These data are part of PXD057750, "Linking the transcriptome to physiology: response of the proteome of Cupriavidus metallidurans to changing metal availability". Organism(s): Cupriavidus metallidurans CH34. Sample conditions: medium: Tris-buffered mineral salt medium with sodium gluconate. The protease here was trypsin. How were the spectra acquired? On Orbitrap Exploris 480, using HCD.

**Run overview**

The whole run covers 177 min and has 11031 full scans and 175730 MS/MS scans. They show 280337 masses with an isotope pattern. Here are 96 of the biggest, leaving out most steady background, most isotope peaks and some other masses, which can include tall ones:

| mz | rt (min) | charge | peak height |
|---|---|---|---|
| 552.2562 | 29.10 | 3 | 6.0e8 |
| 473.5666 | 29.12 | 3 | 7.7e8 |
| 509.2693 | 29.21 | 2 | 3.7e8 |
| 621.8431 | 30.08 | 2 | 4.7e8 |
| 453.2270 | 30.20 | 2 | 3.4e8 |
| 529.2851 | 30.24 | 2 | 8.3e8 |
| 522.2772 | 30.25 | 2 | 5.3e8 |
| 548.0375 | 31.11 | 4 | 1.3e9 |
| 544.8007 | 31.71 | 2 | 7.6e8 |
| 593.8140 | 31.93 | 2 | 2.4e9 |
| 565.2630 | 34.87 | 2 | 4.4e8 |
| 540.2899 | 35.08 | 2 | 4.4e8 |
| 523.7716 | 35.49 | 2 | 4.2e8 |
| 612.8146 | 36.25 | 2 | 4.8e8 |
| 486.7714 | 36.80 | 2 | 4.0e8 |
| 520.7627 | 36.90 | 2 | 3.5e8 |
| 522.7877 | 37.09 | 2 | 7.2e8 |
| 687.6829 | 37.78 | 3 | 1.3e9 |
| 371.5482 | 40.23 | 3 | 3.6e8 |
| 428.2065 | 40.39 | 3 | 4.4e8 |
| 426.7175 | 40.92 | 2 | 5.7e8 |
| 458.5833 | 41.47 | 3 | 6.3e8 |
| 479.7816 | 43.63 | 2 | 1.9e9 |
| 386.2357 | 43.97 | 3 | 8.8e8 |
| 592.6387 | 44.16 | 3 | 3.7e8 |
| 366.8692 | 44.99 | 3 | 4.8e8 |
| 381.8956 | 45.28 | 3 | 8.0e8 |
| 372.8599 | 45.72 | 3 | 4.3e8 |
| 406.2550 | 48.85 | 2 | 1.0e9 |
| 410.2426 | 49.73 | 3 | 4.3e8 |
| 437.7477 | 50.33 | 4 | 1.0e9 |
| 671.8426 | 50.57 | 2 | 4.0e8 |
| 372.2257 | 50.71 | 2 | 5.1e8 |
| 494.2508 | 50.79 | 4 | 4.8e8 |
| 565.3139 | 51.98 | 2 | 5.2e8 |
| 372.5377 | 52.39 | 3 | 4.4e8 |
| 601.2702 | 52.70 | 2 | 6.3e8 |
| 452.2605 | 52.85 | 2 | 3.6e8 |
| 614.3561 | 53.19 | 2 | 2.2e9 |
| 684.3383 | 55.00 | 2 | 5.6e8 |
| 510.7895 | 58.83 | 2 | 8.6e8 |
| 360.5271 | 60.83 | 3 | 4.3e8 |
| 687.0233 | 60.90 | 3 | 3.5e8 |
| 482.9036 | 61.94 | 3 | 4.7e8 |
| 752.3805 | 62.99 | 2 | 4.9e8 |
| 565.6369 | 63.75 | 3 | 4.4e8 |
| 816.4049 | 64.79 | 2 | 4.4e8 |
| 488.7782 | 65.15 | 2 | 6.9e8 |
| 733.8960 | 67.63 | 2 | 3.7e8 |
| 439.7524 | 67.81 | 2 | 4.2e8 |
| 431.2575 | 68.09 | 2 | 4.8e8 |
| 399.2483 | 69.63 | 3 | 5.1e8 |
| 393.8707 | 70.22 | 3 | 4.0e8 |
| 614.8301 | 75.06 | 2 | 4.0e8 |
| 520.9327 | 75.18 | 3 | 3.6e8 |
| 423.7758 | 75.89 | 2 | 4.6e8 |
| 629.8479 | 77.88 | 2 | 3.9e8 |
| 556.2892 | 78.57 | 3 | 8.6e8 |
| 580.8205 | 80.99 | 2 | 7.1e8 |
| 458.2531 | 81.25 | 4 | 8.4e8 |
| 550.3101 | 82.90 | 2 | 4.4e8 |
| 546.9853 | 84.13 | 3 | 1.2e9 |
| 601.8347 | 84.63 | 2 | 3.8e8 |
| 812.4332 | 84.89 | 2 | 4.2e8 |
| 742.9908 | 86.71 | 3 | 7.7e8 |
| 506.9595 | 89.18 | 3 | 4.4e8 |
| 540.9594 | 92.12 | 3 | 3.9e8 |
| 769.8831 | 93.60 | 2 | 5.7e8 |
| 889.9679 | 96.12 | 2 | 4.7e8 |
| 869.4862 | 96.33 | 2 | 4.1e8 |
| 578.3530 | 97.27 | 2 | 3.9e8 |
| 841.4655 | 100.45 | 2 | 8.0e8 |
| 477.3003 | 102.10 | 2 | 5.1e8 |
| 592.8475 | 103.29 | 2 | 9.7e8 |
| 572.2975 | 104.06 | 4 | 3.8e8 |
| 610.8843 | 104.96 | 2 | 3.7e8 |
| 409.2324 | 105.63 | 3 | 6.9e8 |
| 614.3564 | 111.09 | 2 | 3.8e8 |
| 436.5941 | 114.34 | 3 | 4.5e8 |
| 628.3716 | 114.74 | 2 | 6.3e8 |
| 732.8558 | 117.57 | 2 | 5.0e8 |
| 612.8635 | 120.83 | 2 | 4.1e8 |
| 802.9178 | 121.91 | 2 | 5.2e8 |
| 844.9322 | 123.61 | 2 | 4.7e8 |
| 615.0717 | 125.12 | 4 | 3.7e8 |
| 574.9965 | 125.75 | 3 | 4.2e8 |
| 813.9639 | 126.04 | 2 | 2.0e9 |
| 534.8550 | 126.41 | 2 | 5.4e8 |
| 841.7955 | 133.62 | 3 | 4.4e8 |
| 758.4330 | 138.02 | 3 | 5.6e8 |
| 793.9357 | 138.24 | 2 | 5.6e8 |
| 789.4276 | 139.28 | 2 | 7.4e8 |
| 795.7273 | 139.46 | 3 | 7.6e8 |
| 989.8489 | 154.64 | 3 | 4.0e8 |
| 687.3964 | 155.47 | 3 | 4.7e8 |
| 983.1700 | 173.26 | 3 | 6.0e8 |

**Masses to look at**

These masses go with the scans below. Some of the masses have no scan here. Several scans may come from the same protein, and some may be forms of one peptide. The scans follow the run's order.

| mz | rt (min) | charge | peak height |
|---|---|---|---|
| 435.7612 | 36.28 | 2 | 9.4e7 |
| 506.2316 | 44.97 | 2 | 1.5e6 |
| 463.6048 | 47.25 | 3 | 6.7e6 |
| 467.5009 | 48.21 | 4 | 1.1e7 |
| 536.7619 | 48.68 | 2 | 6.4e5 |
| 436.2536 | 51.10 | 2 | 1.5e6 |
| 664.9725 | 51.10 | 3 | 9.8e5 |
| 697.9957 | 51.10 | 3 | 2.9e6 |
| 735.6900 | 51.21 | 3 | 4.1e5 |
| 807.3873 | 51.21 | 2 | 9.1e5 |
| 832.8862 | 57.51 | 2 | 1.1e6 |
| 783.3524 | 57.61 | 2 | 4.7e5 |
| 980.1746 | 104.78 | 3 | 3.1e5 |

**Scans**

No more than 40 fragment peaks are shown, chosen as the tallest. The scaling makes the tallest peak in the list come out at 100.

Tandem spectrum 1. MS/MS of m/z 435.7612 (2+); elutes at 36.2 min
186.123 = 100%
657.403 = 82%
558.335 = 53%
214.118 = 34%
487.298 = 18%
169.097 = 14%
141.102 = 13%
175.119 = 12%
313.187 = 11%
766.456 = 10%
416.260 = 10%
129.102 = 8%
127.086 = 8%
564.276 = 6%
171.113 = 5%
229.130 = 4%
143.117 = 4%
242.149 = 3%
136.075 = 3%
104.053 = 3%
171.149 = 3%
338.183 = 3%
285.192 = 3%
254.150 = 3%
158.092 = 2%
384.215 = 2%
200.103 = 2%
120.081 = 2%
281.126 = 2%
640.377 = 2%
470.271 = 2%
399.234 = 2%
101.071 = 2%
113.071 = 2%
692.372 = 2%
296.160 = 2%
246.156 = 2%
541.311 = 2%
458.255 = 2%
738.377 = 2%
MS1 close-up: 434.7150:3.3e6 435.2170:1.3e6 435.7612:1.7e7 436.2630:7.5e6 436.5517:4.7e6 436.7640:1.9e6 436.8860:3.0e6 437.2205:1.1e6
Ion assignments: y1 = 175.119; y2 = 246.156; y4 = 416.260; y5 = 487.298; y6 = 558.335; y7 = 657.403; b2 = 214.118; b3 = 313.187; y1-NH3 = 158.092; y2-NH3 = 229.130; y4-NH3 = 399.234; y5-NH3 = 470.271; y6-NH3 = 541.311; y7-NH3 = 640.377; b3-NH3 = 296.160; a2 = 186.123; a3 = 285.192; internal VA-CO = 143.117; internal VA = 171.113; internal AAG = 200.103; internal VAA = 242.149
Candidate peptides:
1. NVVAAGLAR [high]
Protein: S-adenosylmethionine synthase (metK, Q1LS34)

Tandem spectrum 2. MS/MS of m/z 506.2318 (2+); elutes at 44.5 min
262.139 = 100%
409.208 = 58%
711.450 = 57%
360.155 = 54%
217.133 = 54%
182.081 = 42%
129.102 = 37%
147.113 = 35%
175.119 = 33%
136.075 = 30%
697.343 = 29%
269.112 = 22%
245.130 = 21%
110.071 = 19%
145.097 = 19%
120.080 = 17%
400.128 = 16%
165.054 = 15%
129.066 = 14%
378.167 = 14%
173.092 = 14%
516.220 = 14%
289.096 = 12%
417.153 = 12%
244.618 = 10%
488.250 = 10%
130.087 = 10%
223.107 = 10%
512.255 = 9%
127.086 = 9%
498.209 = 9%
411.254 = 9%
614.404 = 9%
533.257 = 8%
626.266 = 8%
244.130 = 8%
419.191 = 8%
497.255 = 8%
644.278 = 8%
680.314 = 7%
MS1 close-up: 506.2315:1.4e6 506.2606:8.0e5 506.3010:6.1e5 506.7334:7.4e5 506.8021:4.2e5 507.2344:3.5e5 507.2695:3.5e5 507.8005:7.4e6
Ion assignments: y1 = 182.081; y2 = 269.112; b2 = 289.096; b3 = 417.153; b4 = 516.220; b5 = 644.278; b3-NH3 = 400.128; b4-H2O = 498.209; b5-H2O = 626.266; imm Y = 136.075
Candidate peptides:
1. QC[Carbamidomethyl]QVQVSY [high]
Protein: S-adenosylmethionine synthase (metK, Q1LS34)

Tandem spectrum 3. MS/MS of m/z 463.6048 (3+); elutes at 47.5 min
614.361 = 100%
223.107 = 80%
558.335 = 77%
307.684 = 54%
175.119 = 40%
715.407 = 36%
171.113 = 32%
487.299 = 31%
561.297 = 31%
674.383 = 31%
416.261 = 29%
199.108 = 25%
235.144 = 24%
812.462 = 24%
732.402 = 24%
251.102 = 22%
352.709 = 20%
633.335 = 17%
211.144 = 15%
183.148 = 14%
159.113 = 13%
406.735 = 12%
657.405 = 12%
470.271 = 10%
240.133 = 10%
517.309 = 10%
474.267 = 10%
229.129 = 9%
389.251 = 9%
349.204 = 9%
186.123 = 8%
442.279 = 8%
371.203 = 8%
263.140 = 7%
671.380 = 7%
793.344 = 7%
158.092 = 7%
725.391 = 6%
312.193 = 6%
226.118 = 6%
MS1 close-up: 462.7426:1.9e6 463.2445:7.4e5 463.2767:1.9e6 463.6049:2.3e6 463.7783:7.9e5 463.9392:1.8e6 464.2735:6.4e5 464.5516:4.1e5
Against scan 1, the neutral mass is about 518.28 Da heavier. Recurring here: scan 1's y1, y4, y5, y6 and y7. Shifted by that mass: that scan's b2 to 732.402 (b6 here).
Ion assignments: y1 = 175.119; y4 = 416.261; y5 = 487.299; y6 = 558.335; y7 = 657.405; b2 = 263.140; b5 = 633.335; b6 = 732.402; y1-NH3 = 158.092; y2-NH3 = 229.129; y5-NH3 = 470.271; a2 = 235.144; internal AK[Carbamidomethyl]N = 371.203
Candidate peptides:
1. YVAK[Carbamidomethyl]NVVAAGLAR [medium]
2. [Carbamidomethyl]-YVAKNVVAAGLAR [very low]
Protein: S-adenosylmethionine synthase (metK, Q1LS34), if the peptide is right

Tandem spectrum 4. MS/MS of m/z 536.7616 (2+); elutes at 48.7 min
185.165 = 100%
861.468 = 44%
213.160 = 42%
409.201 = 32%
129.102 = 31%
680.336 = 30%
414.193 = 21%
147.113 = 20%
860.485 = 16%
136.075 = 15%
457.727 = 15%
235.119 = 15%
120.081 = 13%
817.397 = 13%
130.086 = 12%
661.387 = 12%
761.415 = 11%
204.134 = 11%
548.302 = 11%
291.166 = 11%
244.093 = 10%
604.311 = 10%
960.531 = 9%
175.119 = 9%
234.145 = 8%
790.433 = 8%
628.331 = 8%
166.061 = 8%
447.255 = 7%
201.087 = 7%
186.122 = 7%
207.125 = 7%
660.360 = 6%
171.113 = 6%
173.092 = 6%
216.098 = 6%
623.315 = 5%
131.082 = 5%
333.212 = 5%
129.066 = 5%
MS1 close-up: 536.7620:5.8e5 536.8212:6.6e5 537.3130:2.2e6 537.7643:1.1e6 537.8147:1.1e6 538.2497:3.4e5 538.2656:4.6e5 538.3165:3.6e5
Ion assignments: y1 = 147.113; y2 = 204.134; y3 = 291.166; y7 = 623.315; y8 = 680.336; y9 = 817.397; y9(2+) = 409.201; y10(2+) = 457.727; y1-H2O = 129.102; y1-NH3 = 130.086; y2-H2O = 186.122; a2 = 131.082; imm F = 120.081
Candidate peptides:
1. ASPHGGGAFSGK [high]
Protein: S-adenosylmethionine synthase (metK, Q1LS34)

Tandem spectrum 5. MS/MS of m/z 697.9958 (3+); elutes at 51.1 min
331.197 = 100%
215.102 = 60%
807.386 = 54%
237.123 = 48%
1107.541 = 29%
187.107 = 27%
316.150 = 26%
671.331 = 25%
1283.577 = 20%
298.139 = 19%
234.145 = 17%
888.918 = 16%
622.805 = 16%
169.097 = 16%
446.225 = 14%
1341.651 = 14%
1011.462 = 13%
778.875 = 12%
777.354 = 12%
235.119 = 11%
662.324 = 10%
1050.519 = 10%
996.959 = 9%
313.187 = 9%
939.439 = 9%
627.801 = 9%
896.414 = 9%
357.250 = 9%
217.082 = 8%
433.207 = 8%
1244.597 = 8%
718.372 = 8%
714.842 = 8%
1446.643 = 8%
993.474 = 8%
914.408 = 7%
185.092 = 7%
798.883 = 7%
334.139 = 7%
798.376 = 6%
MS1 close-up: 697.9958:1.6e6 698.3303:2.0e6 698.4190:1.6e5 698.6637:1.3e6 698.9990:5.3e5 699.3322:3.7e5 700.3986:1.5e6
Ion assignments: y2 = 234.145; y3 = 331.197; y4 = 446.225; y7 = 718.372; y11 = 1050.519; y12 = 1107.541; y13 = 1244.597; y13(2+) = 622.805; y14 = 1341.651; y14(2+) = 671.331; y15(2+) = 714.842; y17(2+) = 778.875; y18(2+) = 807.386; y19(2+) = 888.918; y20(2+) = 939.439; y21(2+) = 996.959; b2 = 215.102; b3 = 316.150; y3-H2O = 313.187; y14-H2O(2+) = 662.324; y18-H2O(2+) = 798.376; b3-H2O = 298.139; a2 = 187.107; internal SP = 185.092; internal DT = 217.082; internal PH = 235.119; y18-H2O(2+) 13C = 798.883
Candidate peptides:
1. VDTYGGASPHGGGAFSGKDPSK [high]
Protein: S-adenosylmethionine synthase (metK, Q1LS34)

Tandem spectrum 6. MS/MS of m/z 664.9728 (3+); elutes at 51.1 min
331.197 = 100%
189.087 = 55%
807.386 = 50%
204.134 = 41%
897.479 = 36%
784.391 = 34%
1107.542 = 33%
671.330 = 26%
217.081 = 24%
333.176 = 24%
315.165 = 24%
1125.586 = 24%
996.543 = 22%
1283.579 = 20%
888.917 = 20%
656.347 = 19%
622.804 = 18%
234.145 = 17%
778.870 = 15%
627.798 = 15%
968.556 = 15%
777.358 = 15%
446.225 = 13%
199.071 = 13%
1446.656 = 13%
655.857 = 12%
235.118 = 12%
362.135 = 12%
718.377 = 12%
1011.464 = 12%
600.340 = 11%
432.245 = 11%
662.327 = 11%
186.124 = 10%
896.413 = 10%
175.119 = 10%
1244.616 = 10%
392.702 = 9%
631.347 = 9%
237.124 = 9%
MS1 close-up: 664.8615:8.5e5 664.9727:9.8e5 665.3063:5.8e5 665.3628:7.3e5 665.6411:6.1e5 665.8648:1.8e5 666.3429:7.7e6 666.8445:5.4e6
Compared with scan 5, the neutral mass is about 99.07 Da lighter. The two peak together, so the shorter may have broken off the longer in the ion source. Recurring here: that scan's y4, y7, y12, y13(2+), y14(2+), y17(2+), y18(2+) and y19(2+). Shifted by that mass: that scan's b3 to 217.081 (b2 here).
Ion assignments: y2 = 234.145; y3 = 331.197; y4 = 446.225; y6 = 631.347; y7 = 718.377; y12 = 1107.542; y13(2+) = 622.804; y14(2+) = 671.330; y17(2+) = 778.870; y18(2+) = 807.386; y19(2+) = 888.917; b2 = 217.081; y14-H2O(2+) = 662.327; b2-H2O = 199.071; b3-H2O = 362.135; a2 = 189.087; internal GK = 186.124; internal PH = 235.118
Candidate peptides:
1. DTYGGASPHGGGAFSGKDPSK [high]
Protein: S-adenosylmethionine synthase (metK, Q1LS34)

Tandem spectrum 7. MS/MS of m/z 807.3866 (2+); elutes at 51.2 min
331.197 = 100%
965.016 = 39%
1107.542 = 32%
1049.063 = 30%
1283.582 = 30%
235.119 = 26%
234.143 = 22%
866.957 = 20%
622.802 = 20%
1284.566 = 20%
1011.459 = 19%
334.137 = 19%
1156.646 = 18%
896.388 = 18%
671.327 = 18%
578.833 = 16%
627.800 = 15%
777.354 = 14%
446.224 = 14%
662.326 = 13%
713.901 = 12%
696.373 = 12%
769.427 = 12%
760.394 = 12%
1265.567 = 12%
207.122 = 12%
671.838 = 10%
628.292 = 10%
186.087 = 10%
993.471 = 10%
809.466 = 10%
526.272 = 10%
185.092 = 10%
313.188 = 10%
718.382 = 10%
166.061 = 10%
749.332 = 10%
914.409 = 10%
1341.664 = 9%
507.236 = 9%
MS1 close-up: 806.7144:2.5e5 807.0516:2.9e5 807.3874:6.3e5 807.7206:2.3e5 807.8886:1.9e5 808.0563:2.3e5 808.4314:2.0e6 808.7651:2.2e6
Relative to scan 6, the neutral mass is about 379.14 Da lighter. The peaks in common include that scan's y2, y3, y4, y7, y12, y13(2+) and y14(2+).
Ion assignments: y2 = 234.143; y3 = 331.197; y4 = 446.224; y7 = 718.382; y12 = 1107.542; y13(2+) = 622.802; y14 = 1341.664; y14(2+) = 671.327; b3 = 186.087; b6 = 507.236; b10 = 749.332; b11 = 896.388; b15 = 1283.582; y3-H2O = 313.188; y14-H2O(2+) = 662.326; b15-H2O = 1265.567; internal SP = 185.092; internal PH-CO = 207.122; internal PH = 235.119
Candidate peptides:
1. GGASPHGGGAFSGKDPSK [high]
Protein: S-adenosylmethionine synthase (metK, Q1LS34)

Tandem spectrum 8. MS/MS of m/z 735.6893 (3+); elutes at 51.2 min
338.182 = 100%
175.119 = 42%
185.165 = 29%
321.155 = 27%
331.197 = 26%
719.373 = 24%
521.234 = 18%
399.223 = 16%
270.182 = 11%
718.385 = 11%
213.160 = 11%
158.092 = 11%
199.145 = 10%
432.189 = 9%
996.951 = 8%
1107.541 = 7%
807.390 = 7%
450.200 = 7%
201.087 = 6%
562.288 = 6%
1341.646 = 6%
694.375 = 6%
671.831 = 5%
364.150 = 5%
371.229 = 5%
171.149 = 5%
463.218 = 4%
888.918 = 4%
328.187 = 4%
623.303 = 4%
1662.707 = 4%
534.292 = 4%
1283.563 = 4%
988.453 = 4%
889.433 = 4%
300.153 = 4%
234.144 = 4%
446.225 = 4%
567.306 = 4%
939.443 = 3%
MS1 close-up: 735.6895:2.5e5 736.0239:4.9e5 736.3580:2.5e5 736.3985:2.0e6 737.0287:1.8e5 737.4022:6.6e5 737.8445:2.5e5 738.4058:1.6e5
Against scan 5, the neutral mass is about 113.08 Da heavier. Recurring here: that scan's y3, y4, y12, y14, y18(2+), y19(2+), y20(2+) and y21(2+). Shifted by that mass: scan 5's b2 to 328.187 (b3 here).
Ion assignments: y2 = 234.144; y3 = 331.197; y4 = 446.225; y12 = 1107.541; y14 = 1341.646; y18(2+) = 807.390; y19(2+) = 888.918; y20(2+) = 939.443; y21(2+) = 996.951; b2 = 213.160; b3 = 328.187; y21-NH3(2+) = 988.453; a2 = 185.165
Candidate peptides:
1. IVDTYGGASPHGGGAFSGKDPSK [fairly high]
Protein: S-adenosylmethionine synthase (metK, Q1LS34)

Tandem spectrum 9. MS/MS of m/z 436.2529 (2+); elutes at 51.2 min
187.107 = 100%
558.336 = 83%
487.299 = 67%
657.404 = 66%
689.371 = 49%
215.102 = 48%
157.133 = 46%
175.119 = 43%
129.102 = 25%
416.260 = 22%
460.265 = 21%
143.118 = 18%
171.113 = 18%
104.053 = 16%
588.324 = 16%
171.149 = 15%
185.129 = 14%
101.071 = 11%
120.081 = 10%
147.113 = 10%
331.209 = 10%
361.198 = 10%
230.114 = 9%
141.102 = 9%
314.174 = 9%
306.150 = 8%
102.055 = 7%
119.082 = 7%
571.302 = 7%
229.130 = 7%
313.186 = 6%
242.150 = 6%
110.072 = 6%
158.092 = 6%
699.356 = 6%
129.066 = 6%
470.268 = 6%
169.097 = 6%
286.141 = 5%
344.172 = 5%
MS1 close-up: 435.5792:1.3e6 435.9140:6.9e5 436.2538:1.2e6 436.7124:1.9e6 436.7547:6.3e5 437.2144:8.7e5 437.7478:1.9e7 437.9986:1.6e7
Compared with scan 1, the neutral mass is about 0.98 Da heavier. Recurring here: that scan's y1, y4, y5, y6 and y7. Moved by the same mass: scan 1's b2 to 215.102, b3 to 314.174.
Ion assignments: y1 = 175.119; y4 = 416.260; y5 = 487.299; y6 = 558.336; y7 = 657.404; b2 = 215.102; b3 = 314.174; y1-NH3 = 158.092; y2-NH3 = 229.130; y5-NH3 = 470.268; a2 = 187.107; internal AG-CO = 101.071; internal AG = 129.066; internal VA-CO = 143.118; internal LA-CO = 157.133; internal VA = 171.113; internal LA = 185.129; internal VAA = 242.150; internal AAGL = 313.186
Candidate peptides:
1. N[Deamidated]VVAAGLAR [high]
Protein: S-adenosylmethionine synthase (metK, Q1LS34)

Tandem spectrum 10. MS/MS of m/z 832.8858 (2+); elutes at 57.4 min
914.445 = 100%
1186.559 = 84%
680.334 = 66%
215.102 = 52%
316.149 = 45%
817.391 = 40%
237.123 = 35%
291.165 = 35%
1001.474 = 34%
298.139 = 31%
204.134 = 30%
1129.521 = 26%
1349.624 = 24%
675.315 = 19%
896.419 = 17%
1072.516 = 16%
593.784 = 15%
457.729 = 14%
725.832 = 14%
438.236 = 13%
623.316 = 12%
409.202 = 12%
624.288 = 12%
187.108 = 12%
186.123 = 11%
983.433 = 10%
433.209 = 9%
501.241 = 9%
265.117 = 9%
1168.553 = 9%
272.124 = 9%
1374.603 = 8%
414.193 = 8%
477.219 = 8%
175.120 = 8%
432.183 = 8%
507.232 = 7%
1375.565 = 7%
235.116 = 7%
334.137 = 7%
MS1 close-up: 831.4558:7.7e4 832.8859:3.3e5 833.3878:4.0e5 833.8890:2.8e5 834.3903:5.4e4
Compared with scan 5, this peptide measures about 427.21 Da lighter. Shared peaks include scan 5's b2 and b3. Shifted by that mass, divided by the ion's charge: that scan's y7 to 291.165 (y3 here), y11 to 623.316 (y7 here), y12 to 680.334 (y8 here), y13 to 817.391 (y9 here), y13(2+) to 409.202 (y9(2+) here).
Ion assignments: y2 = 204.134; y3 = 291.165; y4 = 438.236; y7 = 623.316; y8 = 680.334; y9 = 817.391; y9(2+) = 409.202; y10 = 914.445; y10(2+) = 457.729; y11 = 1001.474; y11(2+) = 501.241; y12 = 1072.516; y13 = 1129.521; y14 = 1186.559; y14(2+) = 593.784; y15 = 1349.624; y15(2+) = 675.315; y16(2+) = 725.832; b2 = 215.102; b3 = 316.149; b15 = 1374.603; y2-H2O = 186.123; y14-H2O = 1168.553; b3-H2O = 298.139; a2 = 187.108; internal PH = 235.116; internal TY-CO = 237.123; internal TY = 265.117; internal PHGGGA = 477.219
Candidate peptides:
1. VDTYGGASPHGGGAFSGK [high]
Protein: S-adenosylmethionine synthase (metK, Q1LS34)

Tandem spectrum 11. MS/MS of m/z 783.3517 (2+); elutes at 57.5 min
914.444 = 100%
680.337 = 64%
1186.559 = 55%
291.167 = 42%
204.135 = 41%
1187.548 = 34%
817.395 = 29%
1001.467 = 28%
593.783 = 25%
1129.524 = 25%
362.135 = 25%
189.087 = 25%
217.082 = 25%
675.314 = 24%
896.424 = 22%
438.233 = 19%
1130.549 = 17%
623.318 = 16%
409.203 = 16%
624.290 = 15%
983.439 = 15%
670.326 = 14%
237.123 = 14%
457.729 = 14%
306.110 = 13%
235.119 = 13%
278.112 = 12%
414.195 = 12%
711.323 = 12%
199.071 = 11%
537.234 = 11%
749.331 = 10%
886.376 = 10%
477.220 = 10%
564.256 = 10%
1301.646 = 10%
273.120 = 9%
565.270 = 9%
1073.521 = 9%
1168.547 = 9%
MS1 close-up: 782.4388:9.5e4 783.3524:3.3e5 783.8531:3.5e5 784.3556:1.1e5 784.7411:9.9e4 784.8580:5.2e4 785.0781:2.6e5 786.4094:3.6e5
Relative to scan 10, this peptide measures about 99.07 Da lighter. Shared peaks include that scan's y9(2+), y10, y10(2+), y11, y13, y14, y14(2+) and y15(2+). Moved by the same mass: scan 10's b3 to 217.082 (b2 here).
Ion assignments: y2 = 204.135; y3 = 291.167; y4 = 438.233; y7 = 623.318; y8 = 680.337; y9 = 817.395; y9(2+) = 409.203; y10 = 914.444; y10(2+) = 457.729; y11 = 1001.467; y13 = 1129.524; y13(2+) = 565.270; y14 = 1186.559; y14(2+) = 593.783; y15(2+) = 675.314; b2 = 217.082; b9 = 886.376; y10-H2O = 896.424; y14-H2O = 1168.547; b2-H2O = 199.071; b3-H2O = 362.135; a2 = 189.087; internal PH = 235.119; internal GGAS = 273.120; internal YGG = 278.112; internal PHGGGA = 477.220
Candidate peptides:
1. DTYGGASPHGGGAFSGK [high]
Protein: S-adenosylmethionine synthase (metK, Q1LS34)

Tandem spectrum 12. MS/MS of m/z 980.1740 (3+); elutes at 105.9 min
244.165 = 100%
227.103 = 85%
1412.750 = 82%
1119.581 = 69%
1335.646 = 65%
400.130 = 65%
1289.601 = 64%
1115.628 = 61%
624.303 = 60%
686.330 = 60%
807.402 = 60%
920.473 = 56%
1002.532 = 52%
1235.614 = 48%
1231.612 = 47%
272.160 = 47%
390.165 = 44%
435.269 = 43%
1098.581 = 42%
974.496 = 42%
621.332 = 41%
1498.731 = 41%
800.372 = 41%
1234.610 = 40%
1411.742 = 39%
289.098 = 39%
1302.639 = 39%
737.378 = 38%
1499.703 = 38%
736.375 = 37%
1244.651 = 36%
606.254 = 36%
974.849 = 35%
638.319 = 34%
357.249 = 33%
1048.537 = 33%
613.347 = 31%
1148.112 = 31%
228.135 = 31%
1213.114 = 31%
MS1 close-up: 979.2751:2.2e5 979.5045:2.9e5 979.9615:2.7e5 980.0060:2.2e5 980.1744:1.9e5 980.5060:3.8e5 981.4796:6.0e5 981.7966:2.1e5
Ion assignments: y21(2+) = 1098.581; y22(2+) = 1148.112; b2 = 289.098; b11 = 1234.610; b3-NH3 = 400.130; prec-NH3(3+) = 974.496; b11 13C = 1235.614
Candidate peptides:
1. QC[Carbamidomethyl]QVQVSYAIGVARPINVTVYTEGTGK [low]
Protein: S-adenosylmethionine synthase (metK, Q1LS34), if the peptide is right
Likely also present: YAPEYTDAQLADADFLR/2 at m/z 979.96, with y3 = 435.269; y5 = 621.332; y7 = 807.402; y9 = 1048.537; y10 = 1119.581; y12 = 1335.646

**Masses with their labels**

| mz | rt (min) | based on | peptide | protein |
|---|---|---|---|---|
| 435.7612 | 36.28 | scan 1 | NVVAAGLAR | metK |
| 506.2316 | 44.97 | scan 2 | QC[Carbamidomethyl]QVQVSY | metK |
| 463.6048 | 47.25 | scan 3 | YVAK[Carbamidomethyl]NVVAAGLAR (uncertain) | metK, if the peptide is right |
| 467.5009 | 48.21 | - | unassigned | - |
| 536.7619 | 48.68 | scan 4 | ASPHGGGAFSGK | metK |
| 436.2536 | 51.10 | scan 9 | N[Deamidated]VVAAGLAR | metK |
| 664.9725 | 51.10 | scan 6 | DTYGGASPHGGGAFSGKDPSK | metK |
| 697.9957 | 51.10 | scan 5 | VDTYGGASPHGGGAFSGKDPSK | metK |
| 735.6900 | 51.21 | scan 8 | IVDTYGGASPHGGGAFSGKDPSK | metK |
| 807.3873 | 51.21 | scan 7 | GGASPHGGGAFSGKDPSK | metK |
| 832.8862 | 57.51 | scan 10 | VDTYGGASPHGGGAFSGK | metK |
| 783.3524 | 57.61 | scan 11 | DTYGGASPHGGGAFSGK | metK |
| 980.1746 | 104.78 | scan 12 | QC[Carbamidomethyl]QVQVSYAIGVARPINVTVYTEGTGK (uncertain) | metK, if the peptide is right |

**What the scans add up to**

- Scans 1, 2, 4, 5, 6, 7, 8, 9, 10 and 11: 9 peptides of S-adenosylmethionine synthase (metK, Q1LS34). These scans cover residues 250-272 and 287-303 of its 387 residues. Scans 3 and 12 may belong here too.